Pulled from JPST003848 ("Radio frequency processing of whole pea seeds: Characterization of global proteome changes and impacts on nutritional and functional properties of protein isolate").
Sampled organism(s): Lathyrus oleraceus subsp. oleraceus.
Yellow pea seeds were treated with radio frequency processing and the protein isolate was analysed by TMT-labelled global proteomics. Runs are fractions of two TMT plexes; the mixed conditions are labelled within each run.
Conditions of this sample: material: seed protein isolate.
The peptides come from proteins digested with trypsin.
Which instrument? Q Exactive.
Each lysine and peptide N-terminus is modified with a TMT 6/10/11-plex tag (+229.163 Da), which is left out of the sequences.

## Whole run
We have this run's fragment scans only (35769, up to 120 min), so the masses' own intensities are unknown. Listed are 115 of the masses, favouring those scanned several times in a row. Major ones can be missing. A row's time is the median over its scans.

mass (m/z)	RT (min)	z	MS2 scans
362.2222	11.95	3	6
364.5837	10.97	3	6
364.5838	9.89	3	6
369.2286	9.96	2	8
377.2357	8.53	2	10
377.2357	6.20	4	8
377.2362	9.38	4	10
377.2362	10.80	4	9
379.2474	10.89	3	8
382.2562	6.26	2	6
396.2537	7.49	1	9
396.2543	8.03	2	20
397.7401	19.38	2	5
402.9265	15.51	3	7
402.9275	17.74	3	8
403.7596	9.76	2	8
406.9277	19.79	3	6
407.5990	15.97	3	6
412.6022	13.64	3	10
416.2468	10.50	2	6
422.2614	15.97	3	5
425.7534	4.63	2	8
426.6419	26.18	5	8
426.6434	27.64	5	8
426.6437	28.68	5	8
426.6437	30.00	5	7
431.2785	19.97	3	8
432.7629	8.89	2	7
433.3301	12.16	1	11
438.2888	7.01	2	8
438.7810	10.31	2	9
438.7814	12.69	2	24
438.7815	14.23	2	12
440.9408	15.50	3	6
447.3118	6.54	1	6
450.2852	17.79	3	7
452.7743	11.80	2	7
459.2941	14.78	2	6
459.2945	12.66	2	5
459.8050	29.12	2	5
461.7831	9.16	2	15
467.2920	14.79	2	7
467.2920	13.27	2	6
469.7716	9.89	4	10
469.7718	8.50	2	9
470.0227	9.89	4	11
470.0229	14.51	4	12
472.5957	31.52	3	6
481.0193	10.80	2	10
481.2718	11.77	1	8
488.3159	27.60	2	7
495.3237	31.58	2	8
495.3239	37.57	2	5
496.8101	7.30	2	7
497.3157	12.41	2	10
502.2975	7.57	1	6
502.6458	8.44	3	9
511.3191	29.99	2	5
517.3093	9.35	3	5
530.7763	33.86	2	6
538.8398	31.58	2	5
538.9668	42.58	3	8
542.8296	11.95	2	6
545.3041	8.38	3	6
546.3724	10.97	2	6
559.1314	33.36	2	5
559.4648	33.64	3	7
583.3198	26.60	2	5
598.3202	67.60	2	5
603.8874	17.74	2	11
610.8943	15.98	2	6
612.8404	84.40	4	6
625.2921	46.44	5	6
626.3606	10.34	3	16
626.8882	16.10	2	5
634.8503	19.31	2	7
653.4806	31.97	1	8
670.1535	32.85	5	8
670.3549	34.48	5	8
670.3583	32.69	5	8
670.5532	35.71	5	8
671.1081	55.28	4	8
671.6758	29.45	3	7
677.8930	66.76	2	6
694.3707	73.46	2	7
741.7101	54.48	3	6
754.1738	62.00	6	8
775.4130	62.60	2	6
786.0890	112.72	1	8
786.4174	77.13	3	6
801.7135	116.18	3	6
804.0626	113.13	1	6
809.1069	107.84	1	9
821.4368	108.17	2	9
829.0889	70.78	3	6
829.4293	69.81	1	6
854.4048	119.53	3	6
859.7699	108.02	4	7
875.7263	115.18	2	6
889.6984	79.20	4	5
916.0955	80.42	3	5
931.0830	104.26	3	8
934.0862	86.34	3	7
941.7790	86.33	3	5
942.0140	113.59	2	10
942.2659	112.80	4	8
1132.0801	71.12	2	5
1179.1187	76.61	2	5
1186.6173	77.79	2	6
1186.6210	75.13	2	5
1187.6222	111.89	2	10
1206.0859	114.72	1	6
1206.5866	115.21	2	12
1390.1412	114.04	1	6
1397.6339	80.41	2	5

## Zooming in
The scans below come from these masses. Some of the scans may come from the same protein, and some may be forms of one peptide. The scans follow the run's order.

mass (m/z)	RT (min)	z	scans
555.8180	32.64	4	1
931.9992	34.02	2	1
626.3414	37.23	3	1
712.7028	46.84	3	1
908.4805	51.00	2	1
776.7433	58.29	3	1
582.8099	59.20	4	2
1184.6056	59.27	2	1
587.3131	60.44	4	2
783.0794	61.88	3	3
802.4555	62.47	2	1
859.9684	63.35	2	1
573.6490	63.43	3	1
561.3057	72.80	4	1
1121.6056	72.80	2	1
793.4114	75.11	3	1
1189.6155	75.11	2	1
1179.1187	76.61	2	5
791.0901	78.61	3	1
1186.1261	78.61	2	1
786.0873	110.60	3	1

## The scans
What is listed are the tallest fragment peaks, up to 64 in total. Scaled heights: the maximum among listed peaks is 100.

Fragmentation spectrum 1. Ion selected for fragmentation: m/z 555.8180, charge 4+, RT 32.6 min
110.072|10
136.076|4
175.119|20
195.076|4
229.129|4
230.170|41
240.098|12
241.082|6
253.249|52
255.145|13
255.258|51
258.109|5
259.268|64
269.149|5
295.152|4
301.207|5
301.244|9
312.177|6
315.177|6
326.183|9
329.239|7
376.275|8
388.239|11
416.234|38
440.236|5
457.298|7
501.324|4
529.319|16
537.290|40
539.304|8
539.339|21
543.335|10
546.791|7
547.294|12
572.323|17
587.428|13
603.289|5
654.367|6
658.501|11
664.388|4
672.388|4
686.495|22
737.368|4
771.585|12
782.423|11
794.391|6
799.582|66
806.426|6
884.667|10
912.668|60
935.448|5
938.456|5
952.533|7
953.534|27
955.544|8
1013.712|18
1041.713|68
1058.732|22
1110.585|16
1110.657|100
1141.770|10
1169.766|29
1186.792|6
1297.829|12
Labelled peaks: [(175.119, "y1"), (312.177, "y2"), (440.236, "y3"), (537.290, "y4"), (269.149, "y4(2+)"), (794.391, "y6"), (587.428, "b1"), (686.495, "b2"), (799.582, "b3"), (912.668, "b4"), (1041.713, "b5"), (1169.766, "b6"), (1297.829, "b7"), (295.152, "y2-NH3"), (658.501, "a2"), (771.585, "a3"), (884.667, "a4"), (1013.712, "a5"), (1141.770, "a6"), (110.072, "immonium H"), (230.170, "cleaved tag")]
Best hit: KVLLEQQEQEPQHR
Estimated confidence: firm

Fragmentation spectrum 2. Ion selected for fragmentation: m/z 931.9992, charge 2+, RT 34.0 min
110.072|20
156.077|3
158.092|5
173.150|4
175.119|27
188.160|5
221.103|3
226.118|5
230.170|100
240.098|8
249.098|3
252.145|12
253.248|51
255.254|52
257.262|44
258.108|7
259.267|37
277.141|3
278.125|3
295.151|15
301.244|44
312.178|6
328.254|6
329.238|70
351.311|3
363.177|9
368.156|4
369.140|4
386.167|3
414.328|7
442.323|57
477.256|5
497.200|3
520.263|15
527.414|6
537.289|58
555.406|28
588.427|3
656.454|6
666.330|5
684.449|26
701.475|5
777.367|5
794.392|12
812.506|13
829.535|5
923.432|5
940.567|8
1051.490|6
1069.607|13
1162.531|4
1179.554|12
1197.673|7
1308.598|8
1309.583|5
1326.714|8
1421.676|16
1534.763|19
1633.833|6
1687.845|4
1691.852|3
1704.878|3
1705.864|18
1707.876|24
Relative to scan 1, the neutral mass is about 357.26 Da lighter. Recurring here: scan 1's y1, y2, y4 and y6. Moved by the same mass: that scan's b2 to 329.238 (b1 here), b3 to 442.323 (b2 here), b4 to 555.406 (b3 here), b5 to 684.449 (b4 here), b6 to 812.506 (b5 here).
Labelled peaks: [(175.119, "y1"), (312.178, "y2"), (537.289, "y4"), (666.330, "y5"), (794.392, "y6"), (923.432, "y7"), (1051.490, "y8"), (1179.554, "y9"), (1308.598, "y10"), (1421.676, "y11"), (1534.763, "y12"), (329.238, "b1"), (442.323, "b2"), (555.406, "b3"), (684.449, "b4"), (812.506, "b5"), (940.567, "b6"), (1069.607, "b7"), (1197.673, "b8"), (1326.714, "b9"), (158.092, "y1-NH3"), (295.151, "y2-NH3"), (520.263, "y4-NH3"), (777.367, "y6-NH3"), (1162.531, "y9-NH3"), (301.244, "a1"), (414.328, "a2"), (527.414, "a3"), (656.454, "a4"), (226.118, "int PQ"), (240.098, "int EQ-H2O"), (258.108, "int EQ"), (363.177, "int PQH"), (368.156, "int EQQ-H2O"), (386.167, "int EQQ"), (110.072, "immonium H"), (230.170, "cleaved tag")]
Best hit: VLLEQQEQEPQHR
Estimated confidence: firm

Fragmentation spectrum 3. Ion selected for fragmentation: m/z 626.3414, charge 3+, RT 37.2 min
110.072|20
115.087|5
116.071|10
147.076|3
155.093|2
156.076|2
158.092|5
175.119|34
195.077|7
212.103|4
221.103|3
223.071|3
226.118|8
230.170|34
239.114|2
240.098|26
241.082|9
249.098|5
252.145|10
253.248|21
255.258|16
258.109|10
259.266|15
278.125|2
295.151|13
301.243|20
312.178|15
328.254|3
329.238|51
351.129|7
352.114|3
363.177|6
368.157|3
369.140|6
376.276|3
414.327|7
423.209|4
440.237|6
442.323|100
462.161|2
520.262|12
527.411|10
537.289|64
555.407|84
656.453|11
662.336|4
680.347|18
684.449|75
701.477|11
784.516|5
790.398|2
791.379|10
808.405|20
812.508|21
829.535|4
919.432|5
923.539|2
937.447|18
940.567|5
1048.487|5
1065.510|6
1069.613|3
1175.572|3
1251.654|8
Relative to scan 2, the neutral mass is about 14.02 Da heavier. The peaks in common include that scan's b3, b4, b5, b6, b7, y1, y2 and y4. Shifted by that mass: that scan's y5 to 680.347, y6 to 808.405, y7 to 937.447, y8 to 1065.510.
Labelled peaks: [(175.119, "y1"), (312.178, "y2"), (440.237, "y3"), (537.289, "y4"), (680.347, "y5"), (808.405, "y6"), (937.447, "y7"), (1065.510, "y8"), (329.238, "b1"), (442.323, "b2"), (555.407, "b3"), (684.449, "b4"), (812.508, "b5"), (940.567, "b6"), (1069.613, "b7"), (158.092, "y1-NH3"), (295.151, "y2-NH3"), (423.209, "y3-NH3"), (520.262, "y4-NH3"), (662.336, "y5-H2O"), (790.398, "y6-H2O"), (791.379, "y6-NH3"), (919.432, "y7-H2O"), (1048.487, "y8-NH3"), (923.539, "b6-NH3"), (301.243, "a1"), (414.327, "a2"), (527.411, "a3"), (656.453, "a4"), (784.516, "a5"), (226.118, "int PQ"), (240.098, "int EQ-H2O"), (258.109, "int EQ"), (363.177, "int PQH"), (110.072, "immonium H"), (230.170, "cleaved tag")]
Best hit: VLLEQQEQE(me)PQHR
Estimated confidence: good

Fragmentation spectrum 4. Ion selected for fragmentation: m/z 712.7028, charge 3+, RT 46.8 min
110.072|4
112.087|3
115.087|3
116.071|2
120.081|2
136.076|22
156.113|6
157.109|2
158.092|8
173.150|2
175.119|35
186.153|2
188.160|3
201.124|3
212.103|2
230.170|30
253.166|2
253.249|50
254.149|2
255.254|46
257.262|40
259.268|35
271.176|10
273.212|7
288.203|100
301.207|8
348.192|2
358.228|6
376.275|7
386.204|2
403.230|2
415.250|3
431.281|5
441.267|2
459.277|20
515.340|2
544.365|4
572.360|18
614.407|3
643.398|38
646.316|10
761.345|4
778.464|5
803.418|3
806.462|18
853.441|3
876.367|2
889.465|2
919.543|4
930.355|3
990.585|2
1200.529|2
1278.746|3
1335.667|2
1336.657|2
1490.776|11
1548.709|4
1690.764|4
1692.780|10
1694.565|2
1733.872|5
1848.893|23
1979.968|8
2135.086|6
Labelled peaks: [(175.119, "y1"), (288.203, "y2"), (403.230, "y3"), (646.316, "y5"), (761.345, "y6"), (876.367, "y7"), (301.207, "b1"), (358.228, "b2"), (459.277, "b3"), (572.360, "b4"), (643.398, "b5"), (806.462, "b6"), (919.543, "b7"), (990.585, "b8"), (1490.776, "b12"), (1733.872, "b14"), (1848.893, "b15"), (157.109, "y1-H2O"), (158.092, "y1-NH3"), (271.176, "y2-NH3"), (386.204, "y3-NH3"), (1200.529, "y10-NH3"), (441.267, "b3-H2O"), (273.212, "a1"), (431.281, "a3"), (544.365, "a4"), (778.464, "a6"), (348.192, "int IAY"), (112.087, "immonium R-NH3"), (136.076, "immonium Y"), (230.170, "cleaved tag")]
Best hit: AGTIAYLANRDDNEDLR
Estimated confidence: firm

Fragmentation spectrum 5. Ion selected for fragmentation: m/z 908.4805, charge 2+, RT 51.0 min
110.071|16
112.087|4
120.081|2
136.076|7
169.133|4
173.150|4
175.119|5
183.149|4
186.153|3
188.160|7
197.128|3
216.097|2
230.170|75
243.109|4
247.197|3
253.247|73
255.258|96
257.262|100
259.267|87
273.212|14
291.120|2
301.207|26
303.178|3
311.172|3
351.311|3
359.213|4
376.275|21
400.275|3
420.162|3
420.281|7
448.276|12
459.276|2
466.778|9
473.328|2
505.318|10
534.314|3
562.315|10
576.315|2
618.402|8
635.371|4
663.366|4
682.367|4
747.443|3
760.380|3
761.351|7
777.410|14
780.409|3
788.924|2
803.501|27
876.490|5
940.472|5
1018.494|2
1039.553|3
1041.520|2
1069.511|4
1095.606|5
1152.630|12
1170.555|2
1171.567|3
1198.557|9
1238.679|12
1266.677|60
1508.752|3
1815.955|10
Labelled peaks: [(376.275, "y1"), (505.318, "y2"), (618.402, "y3"), (747.443, "y4"), (876.490, "y5"), (1039.553, "y6"), (301.207, "b1"), (448.276, "b2"), (562.315, "b3"), (663.366, "b4"), (777.410, "b5"), (940.472, "b6"), (1069.511, "b7"), (1198.557, "b8"), (760.380, "b5-NH3"), (273.212, "a1"), (420.281, "a2"), (635.371, "a4"), (1041.520, "a7"), (1170.555, "a8"), (1815.955, "precursor"), (120.081, "immonium F"), (136.076, "immonium Y"), (230.170, "cleaved tag"), (1171.567, "a8 13C")]
Best hit: AFNTNYEEIEK
Estimated confidence: firm

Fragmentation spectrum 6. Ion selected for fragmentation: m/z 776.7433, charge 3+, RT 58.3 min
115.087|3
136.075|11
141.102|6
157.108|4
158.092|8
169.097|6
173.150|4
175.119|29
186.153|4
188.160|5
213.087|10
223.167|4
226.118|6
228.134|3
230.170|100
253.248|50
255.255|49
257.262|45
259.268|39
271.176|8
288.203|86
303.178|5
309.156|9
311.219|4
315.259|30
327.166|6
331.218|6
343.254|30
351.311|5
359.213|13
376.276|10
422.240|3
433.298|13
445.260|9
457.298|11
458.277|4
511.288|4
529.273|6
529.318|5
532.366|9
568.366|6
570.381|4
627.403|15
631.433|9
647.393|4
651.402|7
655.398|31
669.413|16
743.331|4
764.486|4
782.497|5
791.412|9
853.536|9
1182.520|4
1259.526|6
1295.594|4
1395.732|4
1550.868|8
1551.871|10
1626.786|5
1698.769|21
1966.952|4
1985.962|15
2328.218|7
Labelled peaks: [(175.119, "y1"), (288.203, "y2"), (743.331, "y6"), (1985.962, "y18"), (343.254, "b1"), (568.366, "b4"), (669.413, "b5"), (782.497, "b6"), (853.536, "b7"), (157.108, "y1-H2O"), (158.092, "y1-NH3"), (271.176, "y2-NH3"), (1182.520, "y10-NH3"), (1295.594, "y11-NH3"), (651.402, "b5-H2O"), (764.486, "b6-H2O"), (315.259, "a1"), (2328.218, "precursor"), (226.118, "int PAG"), (327.166, "int PAGT"), (511.288, "int PAGTIA"), (136.075, "immonium Y"), (230.170, "cleaved tag")]
Best hit: LPAGTIAYLANRDDNED(-h2o)LR
Estimated confidence: speculative
Alternative assignments: LPAGTIAYLANRDD(-h2o)NEDLR - speculative; LPAGTIAYLANRDDNE(-h2o)DLR - speculative
Same sequence; the site is what is uncertain.

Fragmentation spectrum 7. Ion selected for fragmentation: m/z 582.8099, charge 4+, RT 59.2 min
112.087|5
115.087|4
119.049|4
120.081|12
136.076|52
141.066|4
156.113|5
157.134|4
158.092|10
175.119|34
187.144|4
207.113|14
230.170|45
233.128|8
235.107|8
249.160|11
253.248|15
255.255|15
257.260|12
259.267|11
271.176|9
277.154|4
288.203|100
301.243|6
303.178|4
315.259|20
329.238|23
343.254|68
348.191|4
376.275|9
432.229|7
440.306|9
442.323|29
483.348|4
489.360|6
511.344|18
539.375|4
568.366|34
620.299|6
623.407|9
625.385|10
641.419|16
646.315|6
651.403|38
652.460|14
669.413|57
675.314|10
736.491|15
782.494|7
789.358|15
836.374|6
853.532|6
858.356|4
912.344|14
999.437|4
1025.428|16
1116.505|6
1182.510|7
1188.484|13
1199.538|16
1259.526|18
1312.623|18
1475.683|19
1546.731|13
Labelled peaks: [(175.119, "y1"), (288.203, "y2"), (646.315, "y5"), (858.356, "y7"), (1199.538, "y10"), (1312.623, "y11"), (1475.683, "y12"), (1546.731, "y13"), (343.254, "b1"), (440.306, "b2"), (511.344, "b3"), (568.366, "b4"), (669.413, "b5"), (782.494, "b6"), (853.532, "b7"), (158.092, "y1-NH3"), (271.176, "y2-NH3"), (1182.510, "y10-NH3"), (651.403, "b5-H2O"), (315.259, "a1"), (483.348, "a3"), (641.419, "a5"), (207.113, "int AY-CO"), (235.107, "int AY"), (249.160, "int YL-CO"), (277.154, "int YL"), (348.191, "int IAY"), (112.087, "immonium R-NH3"), (136.076, "immonium Y"), (230.170, "cleaved tag")]
Best hit: LPAGTIAYLANRD(-h2o)DNEDLR
Estimated confidence: tentative
Alternative assignments: LPAGTIAYLANRDD(-h2o)NEDLR - tentative
Same sequence; the site is what is uncertain.

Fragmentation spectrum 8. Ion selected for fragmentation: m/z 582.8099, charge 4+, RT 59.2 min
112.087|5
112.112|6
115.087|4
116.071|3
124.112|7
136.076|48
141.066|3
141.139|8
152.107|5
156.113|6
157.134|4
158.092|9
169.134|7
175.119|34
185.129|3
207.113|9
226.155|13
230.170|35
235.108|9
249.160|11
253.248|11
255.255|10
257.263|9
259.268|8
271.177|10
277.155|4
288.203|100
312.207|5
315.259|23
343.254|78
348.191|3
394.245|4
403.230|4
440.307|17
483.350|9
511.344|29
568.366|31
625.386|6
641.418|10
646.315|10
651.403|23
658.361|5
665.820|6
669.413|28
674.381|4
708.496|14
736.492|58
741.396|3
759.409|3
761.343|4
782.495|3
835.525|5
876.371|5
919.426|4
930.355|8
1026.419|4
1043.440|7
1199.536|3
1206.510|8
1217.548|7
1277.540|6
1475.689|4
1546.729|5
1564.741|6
Labelled peaks: no ion series assigned
Best hit: no confident match

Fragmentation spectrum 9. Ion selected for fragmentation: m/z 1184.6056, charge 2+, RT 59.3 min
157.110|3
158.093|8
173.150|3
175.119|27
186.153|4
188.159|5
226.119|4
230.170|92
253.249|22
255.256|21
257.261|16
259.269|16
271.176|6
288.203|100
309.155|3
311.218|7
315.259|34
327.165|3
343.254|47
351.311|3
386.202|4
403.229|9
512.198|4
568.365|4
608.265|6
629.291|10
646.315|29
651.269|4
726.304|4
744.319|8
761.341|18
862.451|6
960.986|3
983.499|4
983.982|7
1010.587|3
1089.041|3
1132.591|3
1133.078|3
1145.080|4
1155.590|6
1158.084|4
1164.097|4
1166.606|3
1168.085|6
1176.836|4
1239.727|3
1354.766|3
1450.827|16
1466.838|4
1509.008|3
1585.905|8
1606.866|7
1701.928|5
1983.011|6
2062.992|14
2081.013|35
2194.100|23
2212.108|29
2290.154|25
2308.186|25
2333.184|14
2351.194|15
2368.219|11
Labelled peaks: [(175.119, "y1"), (288.203, "y2"), (403.229, "y3"), (646.315, "y5"), (343.254, "b1"), (568.365, "b4"), (983.499, "b16(2+)"), (2081.013, "b17"), (2194.100, "b18"), (157.110, "y1-H2O"), (158.093, "y1-NH3"), (271.176, "y2-NH3"), (386.202, "y3-NH3"), (629.291, "y5-NH3"), (2062.992, "b17-H2O"), (1089.041, "b18-NH3(2+)"), (315.259, "a1"), (2368.219, "precursor"), (226.119, "int PAG"), (327.165, "int PAGT"), (230.170, "cleaved tag")]
Best hit: LPAGTIAYLANRDDNEDLR and a sodium ion in place of a proton (+21.982 Da), position not fixed by the fragments
Estimated confidence: tentative

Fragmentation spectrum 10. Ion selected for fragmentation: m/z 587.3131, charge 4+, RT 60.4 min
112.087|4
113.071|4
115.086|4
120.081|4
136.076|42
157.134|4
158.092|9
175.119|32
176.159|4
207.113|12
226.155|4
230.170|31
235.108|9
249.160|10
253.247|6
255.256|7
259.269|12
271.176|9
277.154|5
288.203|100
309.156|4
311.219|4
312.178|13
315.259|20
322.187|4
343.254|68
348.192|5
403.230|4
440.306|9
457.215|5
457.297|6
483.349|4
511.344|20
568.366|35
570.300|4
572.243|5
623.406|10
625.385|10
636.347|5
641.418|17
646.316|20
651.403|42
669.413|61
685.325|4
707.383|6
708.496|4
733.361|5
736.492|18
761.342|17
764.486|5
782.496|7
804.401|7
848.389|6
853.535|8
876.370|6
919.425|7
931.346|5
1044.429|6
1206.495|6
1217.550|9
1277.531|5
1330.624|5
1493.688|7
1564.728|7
Compared with scan 4, the neutral mass is about 210.14 Da heavier. The peaks in common include that scan's y1, y2, y3, y5, y6 and y7. Shifted by that mass: that scan's b1 to 511.344 (b3 here), b2 to 568.366 (b4 here), b3 to 669.413 (b5 here), b4 to 782.496 (b6 here), b5 to 853.535 (b7 here).
Labelled peaks: [(175.119, "y1"), (288.203, "y2"), (403.230, "y3"), (646.316, "y5"), (761.342, "y6"), (876.370, "y7"), (1217.550, "y10"), (1330.624, "y11"), (1493.688, "y12"), (1564.728, "y13"), (343.254, "b1"), (440.306, "b2"), (511.344, "b3"), (568.366, "b4"), (669.413, "b5"), (782.496, "b6"), (853.535, "b7"), (158.092, "y1-NH3"), (271.176, "y2-NH3"), (651.403, "b5-H2O"), (764.486, "b6-H2O"), (315.259, "a1"), (483.349, "a3"), (641.418, "a5"), (207.113, "int AY-CO"), (235.108, "int AY"), (249.160, "int YL-CO"), (277.154, "int YL"), (348.192, "int IAY"), (457.215, "int ANRD"), (112.087, "immonium R-NH3"), (136.076, "immonium Y"), (230.170, "cleaved tag")]
Best hit: LPAGTIAYLANRDDNEDLR
Estimated confidence: firm

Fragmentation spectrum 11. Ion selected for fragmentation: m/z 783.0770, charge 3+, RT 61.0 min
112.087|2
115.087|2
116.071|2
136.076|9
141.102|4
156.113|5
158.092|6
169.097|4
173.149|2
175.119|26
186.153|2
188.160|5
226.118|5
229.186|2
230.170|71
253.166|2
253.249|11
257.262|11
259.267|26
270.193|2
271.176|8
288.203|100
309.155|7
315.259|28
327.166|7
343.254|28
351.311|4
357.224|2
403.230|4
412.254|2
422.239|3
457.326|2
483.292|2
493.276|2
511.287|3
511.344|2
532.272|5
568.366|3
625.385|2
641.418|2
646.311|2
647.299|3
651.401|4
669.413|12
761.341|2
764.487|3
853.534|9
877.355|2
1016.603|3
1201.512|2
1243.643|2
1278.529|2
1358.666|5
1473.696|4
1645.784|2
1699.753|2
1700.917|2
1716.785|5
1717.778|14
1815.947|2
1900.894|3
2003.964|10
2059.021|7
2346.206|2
Relative to scan 10, the neutral mass is about 0.99 Da heavier. Shared peaks include that scan's b1, b3, b4, b5, b7, y1, y2 and y3. Moved by the same mass: that scan's y5 to 647.299, y7 to 877.355.
Labelled peaks: [(175.119, "y1"), (288.203, "y2"), (403.230, "y3"), (532.272, "y4"), (647.299, "y5"), (877.355, "y7"), (343.254, "b1"), (511.344, "b3"), (568.366, "b4"), (669.413, "b5"), (853.534, "b7"), (1016.603, "b8"), (1700.917, "b14"), (1815.947, "b15"), (158.092, "y1-NH3"), (270.193, "y2-H2O"), (271.176, "y2-NH3"), (1201.512, "y10-NH3"), (651.401, "b5-H2O"), (764.487, "b6-H2O"), (315.259, "a1"), (641.418, "a5"), (141.102, "int PA-CO"), (169.097, "int PA"), (226.118, "int PAG"), (327.166, "int PAGT"), (511.287, "int PAGTIA"), (112.087, "immonium R-NH3"), (136.076, "immonium Y"), (230.170, "cleaved tag")]
Best hit: LPAGTIAYLANRDDN(deam)EDLR
Estimated confidence: good

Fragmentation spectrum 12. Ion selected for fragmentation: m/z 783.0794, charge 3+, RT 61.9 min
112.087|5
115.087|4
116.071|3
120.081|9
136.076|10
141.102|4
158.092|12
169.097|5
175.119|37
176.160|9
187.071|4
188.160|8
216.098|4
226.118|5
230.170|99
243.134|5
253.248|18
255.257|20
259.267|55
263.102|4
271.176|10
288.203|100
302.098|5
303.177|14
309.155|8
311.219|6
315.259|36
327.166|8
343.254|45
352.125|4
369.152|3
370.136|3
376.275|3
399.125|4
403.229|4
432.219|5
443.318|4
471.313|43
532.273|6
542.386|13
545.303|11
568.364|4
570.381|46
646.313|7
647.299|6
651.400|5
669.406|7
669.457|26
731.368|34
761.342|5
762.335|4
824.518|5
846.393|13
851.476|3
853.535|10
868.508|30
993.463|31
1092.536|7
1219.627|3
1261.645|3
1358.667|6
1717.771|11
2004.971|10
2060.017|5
Labelled peaks: [(175.119, "y1"), (288.203, "y2"), (403.229, "y3"), (532.273, "y4"), (646.313, "y5"), (761.342, "y6"), (343.254, "b1"), (568.364, "b4"), (669.406, "b5"), (853.535, "b7"), (158.092, "y1-NH3"), (271.176, "y2-NH3"), (651.400, "b5-H2O"), (315.259, "a1"), (226.118, "int PAG"), (327.166, "int PAGT"), (112.087, "immonium R-NH3"), (136.076, "immonium Y"), (230.170, "cleaved tag")]
Best hit: LPAGTIAYLANRDDNEDLR picked at isotope +1
Estimated confidence: tentative
Alternative assignments: LPAGTIAYLAN(deam)RDDNEDLR - speculative; LPAGTIAYLANRDDN(deam)EDLR - speculative

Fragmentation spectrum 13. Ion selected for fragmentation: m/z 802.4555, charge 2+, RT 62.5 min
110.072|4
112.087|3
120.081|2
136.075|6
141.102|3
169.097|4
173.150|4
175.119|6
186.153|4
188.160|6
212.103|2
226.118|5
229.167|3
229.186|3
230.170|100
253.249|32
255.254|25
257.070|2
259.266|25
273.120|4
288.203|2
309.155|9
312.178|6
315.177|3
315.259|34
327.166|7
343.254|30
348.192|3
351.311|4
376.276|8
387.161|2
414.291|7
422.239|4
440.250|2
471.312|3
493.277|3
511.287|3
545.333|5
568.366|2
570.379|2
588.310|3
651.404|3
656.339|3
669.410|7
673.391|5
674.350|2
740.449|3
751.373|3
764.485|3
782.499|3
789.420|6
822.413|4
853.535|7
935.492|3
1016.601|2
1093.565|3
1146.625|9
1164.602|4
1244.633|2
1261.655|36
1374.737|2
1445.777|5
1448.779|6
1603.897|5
Against scan 10, this peptide measures about 742.33 Da lighter. Shared peaks include scan 10's b1, b4, b5, b6 and b7. Shifted by that mass: scan 10's y11 to 588.310 (y5 here), y12 to 751.373 (y6 here), y13 to 822.413 (y7 here).
Labelled peaks: [(588.310, "y5"), (751.373, "y6"), (822.413, "y7"), (935.492, "y8"), (1093.565, "y10"), (1164.602, "y11"), (1261.655, "y12"), (343.254, "b1"), (568.366, "b4"), (669.410, "b5"), (782.499, "b6"), (853.535, "b7"), (1016.601, "b8"), (273.120, "y2-NH3"), (387.161, "y3-NH3"), (1244.633, "y12-NH3"), (651.404, "b5-H2O"), (764.485, "b6-H2O"), (315.259, "a1"), (1603.897, "precursor"), (226.118, "int PAG"), (327.166, "int PAGT"), (348.192, "int IAY"), (440.250, "int PAGTI"), (511.287, "int PAGTIA"), (112.087, "immonium R-NH3"), (136.075, "immonium Y"), (230.170, "cleaved tag")]
Best hit: LPAGTIAYLANRD
Estimated confidence: firm

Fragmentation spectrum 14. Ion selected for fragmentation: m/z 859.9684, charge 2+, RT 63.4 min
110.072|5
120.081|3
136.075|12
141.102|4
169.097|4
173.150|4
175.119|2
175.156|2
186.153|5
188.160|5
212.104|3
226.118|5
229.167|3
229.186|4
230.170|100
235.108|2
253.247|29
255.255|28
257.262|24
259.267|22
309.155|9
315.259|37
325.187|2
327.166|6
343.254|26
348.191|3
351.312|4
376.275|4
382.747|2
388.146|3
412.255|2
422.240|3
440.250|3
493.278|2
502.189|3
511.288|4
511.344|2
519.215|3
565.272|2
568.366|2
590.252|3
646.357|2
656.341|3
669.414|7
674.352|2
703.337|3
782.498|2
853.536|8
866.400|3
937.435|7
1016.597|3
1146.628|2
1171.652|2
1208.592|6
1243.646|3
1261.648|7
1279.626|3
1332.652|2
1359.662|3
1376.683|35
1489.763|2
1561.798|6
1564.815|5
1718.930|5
Relative to scan 13, the neutral mass is about 115.03 Da heavier. The peaks in common include scan 13's b1, b4, b5, b6, b7 and b8. Moved by the same mass: scan 13's y5 to 703.337 (y6 here), y6 to 866.400 (y7 here), y7 to 937.435 (y8 here), y10 to 1208.592 (y11 here), y11 to 1279.626 (y12 here).
Labelled peaks: [(519.215, "y4"), (590.252, "y5"), (703.337, "y6"), (866.400, "y7"), (937.435, "y8"), (1208.592, "y11"), (1279.626, "y12"), (1376.683, "y13"), (343.254, "b1"), (511.344, "b3"), (568.366, "b4"), (669.414, "b5"), (782.498, "b6"), (853.536, "b7"), (1016.597, "b8"), (388.146, "y3-NH3"), (502.189, "y4-NH3"), (1359.662, "y13-NH3"), (315.259, "a1"), (1718.930, "precursor"), (226.118, "int PAG"), (327.166, "int PAGT"), (348.191, "int IAY"), (440.250, "int PAGTI"), (511.288, "int PAGTIA"), (136.075, "immonium Y"), (230.170, "cleaved tag")]
Best hit: LPAGTIAYLANRDD
Estimated confidence: firm

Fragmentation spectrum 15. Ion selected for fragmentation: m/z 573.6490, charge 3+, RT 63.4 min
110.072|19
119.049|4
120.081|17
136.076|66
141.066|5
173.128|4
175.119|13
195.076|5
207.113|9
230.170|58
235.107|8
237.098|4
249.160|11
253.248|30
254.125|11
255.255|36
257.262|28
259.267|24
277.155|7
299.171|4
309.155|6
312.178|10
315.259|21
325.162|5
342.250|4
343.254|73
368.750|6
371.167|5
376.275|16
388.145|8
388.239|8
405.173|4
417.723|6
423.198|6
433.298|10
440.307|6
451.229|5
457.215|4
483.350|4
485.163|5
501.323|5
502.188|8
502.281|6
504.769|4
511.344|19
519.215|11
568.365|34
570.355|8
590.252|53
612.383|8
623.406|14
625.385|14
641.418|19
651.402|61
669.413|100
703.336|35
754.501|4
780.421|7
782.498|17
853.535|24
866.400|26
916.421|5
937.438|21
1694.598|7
Same neutral mass as scan 14, in a different charge state and at about the same time. Shared peaks include that scan's b5, b6, b7, y4, y5, y6, y7 and y8.
Labelled peaks: [(405.173, "y3"), (519.215, "y4"), (590.252, "y5"), (703.336, "y6"), (866.400, "y7"), (937.438, "y8"), (343.254, "b1"), (440.307, "b2"), (511.344, "b3"), (568.365, "b4"), (669.413, "b5"), (782.498, "b6"), (853.535, "b7"), (388.145, "y3-NH3"), (502.188, "y4-NH3"), (651.402, "b5-H2O"), (315.259, "a1"), (483.350, "a3"), (641.418, "a5"), (754.501, "a6"), (207.113, "int AY-CO"), (235.107, "int AY"), (249.160, "int YL-CO"), (277.155, "int YL"), (299.171, "int LAN"), (457.215, "int ANRD"), (136.076, "immonium Y"), (230.170, "cleaved tag")]
Best hit: LPAGTIAYLANRDD
Estimated confidence: firm

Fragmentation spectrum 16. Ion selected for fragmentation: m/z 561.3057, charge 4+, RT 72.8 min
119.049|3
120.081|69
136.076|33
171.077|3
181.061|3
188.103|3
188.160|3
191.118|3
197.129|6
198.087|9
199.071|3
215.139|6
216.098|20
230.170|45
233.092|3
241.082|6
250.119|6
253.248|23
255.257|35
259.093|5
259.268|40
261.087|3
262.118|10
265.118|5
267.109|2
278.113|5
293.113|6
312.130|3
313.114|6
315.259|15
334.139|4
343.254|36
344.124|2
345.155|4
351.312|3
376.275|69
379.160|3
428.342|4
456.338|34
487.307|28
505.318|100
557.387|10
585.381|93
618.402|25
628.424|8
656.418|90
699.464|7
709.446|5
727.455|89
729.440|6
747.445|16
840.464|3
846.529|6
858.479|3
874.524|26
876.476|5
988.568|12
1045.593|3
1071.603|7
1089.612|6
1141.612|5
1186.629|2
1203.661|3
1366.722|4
Relative to scan 5, this peptide measures about 426.25 Da heavier. The peaks in common include that scan's y1, y2, y3 and y4. Moved by the same mass: scan 5's b1 to 727.455 (b5 here), b2 to 874.524 (b6 here), b3 to 988.568 (b7 here), b4 to 1089.612 (b8 here), b5 to 1203.661 (b9 here).
Labelled peaks: [(376.275, "y1"), (505.318, "y2"), (618.402, "y3"), (747.445, "y4"), (343.254, "b1"), (456.338, "b2"), (585.381, "b3"), (656.418, "b4"), (727.455, "b5"), (874.524, "b6"), (988.568, "b7"), (1089.612, "b8"), (1203.661, "b9"), (1366.722, "b10"), (487.307, "y2-H2O"), (729.440, "y4-H2O"), (858.479, "y5-H2O"), (709.446, "b5-H2O"), (1071.603, "b8-H2O"), (1186.629, "b9-NH3"), (315.259, "a1"), (428.342, "a2"), (557.387, "a3"), (628.424, "a4"), (699.464, "a5"), (846.529, "a6"), (188.103, "int NT-CO"), (198.087, "int NT-H2O"), (216.098, "int NT"), (241.082, "int EE-H2O"), (250.119, "int NY-CO"), (259.093, "int EE"), (262.118, "int FN"), (265.118, "int YE-CO"), (278.113, "int NY"), (293.113, "int YE"), (379.160, "int TNY"), (120.081, "immonium F"), (136.076, "immonium Y"), (230.170, "cleaved tag")]
Best hit: ILEAAFNTNYEEIEK
Estimated confidence: firm

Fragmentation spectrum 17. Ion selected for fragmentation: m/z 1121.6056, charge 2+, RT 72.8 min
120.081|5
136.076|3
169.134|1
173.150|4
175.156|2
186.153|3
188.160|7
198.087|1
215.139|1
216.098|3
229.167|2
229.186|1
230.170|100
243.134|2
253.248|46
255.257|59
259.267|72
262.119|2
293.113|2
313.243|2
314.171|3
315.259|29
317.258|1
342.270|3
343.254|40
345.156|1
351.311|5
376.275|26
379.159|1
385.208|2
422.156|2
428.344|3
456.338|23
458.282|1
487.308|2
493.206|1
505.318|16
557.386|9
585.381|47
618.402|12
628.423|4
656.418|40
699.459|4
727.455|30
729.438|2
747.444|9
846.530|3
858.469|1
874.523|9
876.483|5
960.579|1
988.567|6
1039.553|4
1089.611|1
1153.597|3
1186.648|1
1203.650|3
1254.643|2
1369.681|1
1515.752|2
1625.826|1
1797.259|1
The same neutral mass as scan 16, in a different charge state and at about the same time. Recurring here: that scan's b6, b7, b8, b9, y1, y2, y3 and y4.
Labelled peaks: [(376.275, "y1"), (505.318, "y2"), (618.402, "y3"), (747.444, "y4"), (876.483, "y5"), (1039.553, "y6"), (1153.597, "y7"), (1254.643, "y8"), (1515.752, "y10"), (343.254, "b1"), (456.338, "b2"), (585.381, "b3"), (656.418, "b4"), (727.455, "b5"), (874.523, "b6"), (988.567, "b7"), (1089.611, "b8"), (1203.650, "b9"), (487.308, "y2-H2O"), (729.438, "y4-H2O"), (858.469, "y5-H2O"), (315.259, "a1"), (428.344, "a2"), (557.386, "a3"), (628.423, "a4"), (699.459, "a5"), (846.530, "a6"), (198.087, "int NT-H2O"), (215.139, "int LE-CO"), (216.098, "int NT"), (243.134, "int LE"), (262.119, "int FN"), (293.113, "int YE"), (314.171, "int LEA"), (379.159, "int TNY"), (385.208, "int LEAA"), (422.156, "int YEE"), (493.206, "int NTNY"), (120.081, "immonium F"), (136.076, "immonium Y"), (230.170, "cleaved tag")]
Best hit: ILEAAFNTNYEEIEK
Estimated confidence: firm

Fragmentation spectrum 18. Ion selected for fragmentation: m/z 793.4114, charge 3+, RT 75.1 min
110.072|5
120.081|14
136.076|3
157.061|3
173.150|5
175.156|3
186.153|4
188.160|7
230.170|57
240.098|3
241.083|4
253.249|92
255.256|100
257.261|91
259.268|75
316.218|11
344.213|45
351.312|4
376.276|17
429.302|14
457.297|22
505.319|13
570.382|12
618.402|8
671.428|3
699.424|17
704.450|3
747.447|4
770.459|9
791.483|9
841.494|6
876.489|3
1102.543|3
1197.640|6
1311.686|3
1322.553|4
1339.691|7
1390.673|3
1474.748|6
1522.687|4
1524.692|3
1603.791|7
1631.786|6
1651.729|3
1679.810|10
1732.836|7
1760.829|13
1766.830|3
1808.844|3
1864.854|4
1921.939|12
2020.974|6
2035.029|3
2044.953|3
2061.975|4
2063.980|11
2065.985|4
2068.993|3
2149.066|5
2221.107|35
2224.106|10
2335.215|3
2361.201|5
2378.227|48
Labelled peaks: no ion series assigned
Best hit: not identified

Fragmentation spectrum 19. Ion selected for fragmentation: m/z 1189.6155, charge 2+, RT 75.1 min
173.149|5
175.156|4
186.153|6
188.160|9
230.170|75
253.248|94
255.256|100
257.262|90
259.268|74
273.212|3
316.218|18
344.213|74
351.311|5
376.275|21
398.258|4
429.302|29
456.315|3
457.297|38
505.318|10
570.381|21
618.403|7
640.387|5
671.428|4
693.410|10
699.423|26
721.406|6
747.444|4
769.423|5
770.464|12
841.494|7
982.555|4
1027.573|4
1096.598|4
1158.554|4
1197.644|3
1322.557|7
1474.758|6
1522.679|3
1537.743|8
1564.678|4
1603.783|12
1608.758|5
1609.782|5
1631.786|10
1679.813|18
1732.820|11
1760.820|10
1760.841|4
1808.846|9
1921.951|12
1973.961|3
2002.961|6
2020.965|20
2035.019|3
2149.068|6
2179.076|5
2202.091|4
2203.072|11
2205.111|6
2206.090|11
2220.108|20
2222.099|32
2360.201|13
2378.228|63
Relative to scan 17, this peptide measures about 136.02 Da heavier. The peaks in common include that scan's y1, y2, y3 and y4.
Labelled peaks: [(376.275, "y1"), (505.318, "y2"), (618.403, "y3"), (747.444, "y4"), (1537.743, "y10"), (1608.758, "y11"), (1679.813, "y12"), (1808.846, "y13"), (1921.951, "y14"), (2035.019, "y15"), (344.213, "b1"), (457.297, "b2"), (570.381, "b3"), (699.423, "b4"), (770.464, "b5"), (841.494, "b6"), (1631.786, "b12"), (1760.820, "b13"), (2002.961, "b15"), (1158.554, "y7-NH3"), (316.218, "a1"), (429.302, "a2"), (671.428, "a4"), (1603.783, "a12"), (2378.228, "precursor"), (230.170, "cleaved tag")]
Best hit: NILEAAFNTNYEEIEK with a sodium ion in place of a proton (+21.982 Da); the site is not settled
Estimated confidence: good

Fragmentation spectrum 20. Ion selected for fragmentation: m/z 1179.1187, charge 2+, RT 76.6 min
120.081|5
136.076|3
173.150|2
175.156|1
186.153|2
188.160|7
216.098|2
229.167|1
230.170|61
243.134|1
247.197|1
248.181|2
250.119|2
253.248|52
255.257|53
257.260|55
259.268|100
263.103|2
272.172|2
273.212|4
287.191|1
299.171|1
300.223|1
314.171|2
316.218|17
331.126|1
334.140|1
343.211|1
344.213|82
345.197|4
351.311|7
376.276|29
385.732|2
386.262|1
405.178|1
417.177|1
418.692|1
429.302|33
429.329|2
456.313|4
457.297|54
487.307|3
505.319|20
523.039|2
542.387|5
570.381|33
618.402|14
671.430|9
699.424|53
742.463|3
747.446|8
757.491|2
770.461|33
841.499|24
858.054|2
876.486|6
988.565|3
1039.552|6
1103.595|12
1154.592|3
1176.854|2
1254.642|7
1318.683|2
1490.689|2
Labelled peaks: [(376.276, "y1"), (505.319, "y2"), (618.402, "y3"), (747.446, "y4"), (876.486, "y5"), (1039.552, "y6"), (344.213, "b1"), (457.297, "b2"), (570.381, "b3"), (699.424, "b4"), (770.461, "b5"), (841.499, "b6"), (988.565, "b7"), (1318.683, "b10"), (487.307, "y2-H2O"), (316.218, "a1"), (429.302, "a2"), (542.387, "a3"), (671.430, "a4"), (742.463, "a5"), (216.098, "int NT"), (243.134, "int LE"), (314.171, "int LEA"), (331.126, "int NTD"), (120.081, "immonium F"), (136.076, "immonium Y"), (230.170, "cleaved tag")]
Best hit: NILEAAFNTDYEEIEK
Estimated confidence: firm

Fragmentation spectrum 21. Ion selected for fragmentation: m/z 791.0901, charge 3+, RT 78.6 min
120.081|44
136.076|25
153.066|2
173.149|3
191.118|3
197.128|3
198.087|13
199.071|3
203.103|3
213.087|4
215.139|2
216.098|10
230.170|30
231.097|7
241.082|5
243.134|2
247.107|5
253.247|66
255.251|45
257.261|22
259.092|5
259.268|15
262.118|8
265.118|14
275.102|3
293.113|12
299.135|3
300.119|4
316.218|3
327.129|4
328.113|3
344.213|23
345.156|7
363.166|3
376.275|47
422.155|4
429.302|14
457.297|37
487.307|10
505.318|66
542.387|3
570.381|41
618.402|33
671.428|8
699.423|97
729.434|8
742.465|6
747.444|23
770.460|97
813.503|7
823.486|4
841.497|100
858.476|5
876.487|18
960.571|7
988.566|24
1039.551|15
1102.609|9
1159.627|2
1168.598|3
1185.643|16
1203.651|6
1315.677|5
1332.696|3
Labelled peaks: no ion series assigned
Best hit: no peptide assigned

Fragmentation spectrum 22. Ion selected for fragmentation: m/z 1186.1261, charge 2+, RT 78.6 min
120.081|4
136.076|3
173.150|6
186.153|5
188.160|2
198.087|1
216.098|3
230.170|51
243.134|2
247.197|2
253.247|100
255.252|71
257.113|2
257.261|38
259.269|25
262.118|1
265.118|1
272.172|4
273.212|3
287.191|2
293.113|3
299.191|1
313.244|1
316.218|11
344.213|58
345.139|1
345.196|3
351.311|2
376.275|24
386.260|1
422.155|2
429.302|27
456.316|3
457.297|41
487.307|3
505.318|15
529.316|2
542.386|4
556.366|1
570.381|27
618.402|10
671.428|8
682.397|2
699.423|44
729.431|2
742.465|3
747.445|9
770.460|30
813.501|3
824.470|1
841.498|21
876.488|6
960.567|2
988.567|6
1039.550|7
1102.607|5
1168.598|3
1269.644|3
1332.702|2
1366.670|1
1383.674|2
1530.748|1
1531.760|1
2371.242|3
Labelled peaks: no ion series assigned
Best hit: not identified

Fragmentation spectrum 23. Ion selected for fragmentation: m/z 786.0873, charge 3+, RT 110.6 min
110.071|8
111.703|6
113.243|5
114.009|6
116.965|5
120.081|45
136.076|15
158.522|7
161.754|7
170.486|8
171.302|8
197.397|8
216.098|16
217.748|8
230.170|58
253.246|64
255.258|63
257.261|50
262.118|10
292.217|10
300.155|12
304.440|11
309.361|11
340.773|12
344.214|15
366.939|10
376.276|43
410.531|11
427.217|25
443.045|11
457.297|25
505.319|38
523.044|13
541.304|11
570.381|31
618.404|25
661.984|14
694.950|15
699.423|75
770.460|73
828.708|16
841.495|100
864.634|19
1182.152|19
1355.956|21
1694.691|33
Relative to scan 19, the neutral mass is about 21.98 Da lighter. The peaks in common include scan 19's b2, b3, b4, b5, b6, y1, y2 and y3.
Labelled peaks: [(376.276, "y1"), (505.319, "y2"), (618.404, "y3"), (344.214, "b1"), (457.297, "b2"), (570.381, "b3"), (699.423, "b4"), (770.460, "b5"), (841.495, "b6"), (216.098, "int NT"), (262.118, "int FN"), (120.081, "immonium F"), (136.076, "immonium Y"), (230.170, "cleaved tag")]
Best hit: NILEAAFNTNYEEIEK
Estimated confidence: firm

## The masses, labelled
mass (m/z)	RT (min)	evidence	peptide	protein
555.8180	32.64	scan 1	KVLLEQQEQEPQHR	vc-2
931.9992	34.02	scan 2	VLLEQQEQEPQHR	vc-2
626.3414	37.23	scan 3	VLLEQQEQE(me)PQHR	vc-2
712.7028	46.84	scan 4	AGTIAYLANRDDNEDLR	vc-2
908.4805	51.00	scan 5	AFNTNYEEIEK	vc-2
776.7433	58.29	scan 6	LPAGTIAYLANRDDNED(-h2o)LR (only a guess)	vc-2, if the peptide is right
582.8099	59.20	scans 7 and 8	LPAGTIAYLANRD(-h2o)DNEDLR (site uncertain)	vc-2
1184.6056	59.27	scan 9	LPAGTIAYLANRDDNEDLR with a sodium ion in place of a proton (+21.982 Da); the site is not settled (only a guess)	vc-2, if the peptide is right
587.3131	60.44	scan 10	LPAGTIAYLANRDDNEDLR	vc-2
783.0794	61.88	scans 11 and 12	LPAGTIAYLANRDDN(deam)EDLR	vc-2
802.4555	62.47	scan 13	LPAGTIAYLANRD	vc-2
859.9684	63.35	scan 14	LPAGTIAYLANRDD	vc-2
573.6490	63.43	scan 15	LPAGTIAYLANRDD	vc-2
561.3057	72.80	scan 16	ILEAAFNTNYEEIEK	vc-2
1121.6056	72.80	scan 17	ILEAAFNTNYEEIEK	vc-2
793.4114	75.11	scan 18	unassigned	-
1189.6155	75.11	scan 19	NILEAAFNTNYEEIEK + a sodium ion in place of a proton (+21.982 Da) (site open)	vc-2
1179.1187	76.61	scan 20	NILEAAFNTDYEEIEK	vc-2 (or a close relative)
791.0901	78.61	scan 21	unassigned	-
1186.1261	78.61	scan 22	unassigned	-
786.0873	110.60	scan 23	NILEAAFNTNYEEIEK	vc-2

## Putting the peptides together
- Scans 1, 2, 3, 4, 5, 7, 10, 11, 12, 13, 14, 15, 16, 17, 19, 20 and 23: 10 peptides of Vicilin 47k (vc-2, D3VNE0). These scans cover residues 127-145 and 180-208 of its 441 residues. 1 of the peptides could also come from a close relative. Scans 6 and 9 may belong here too.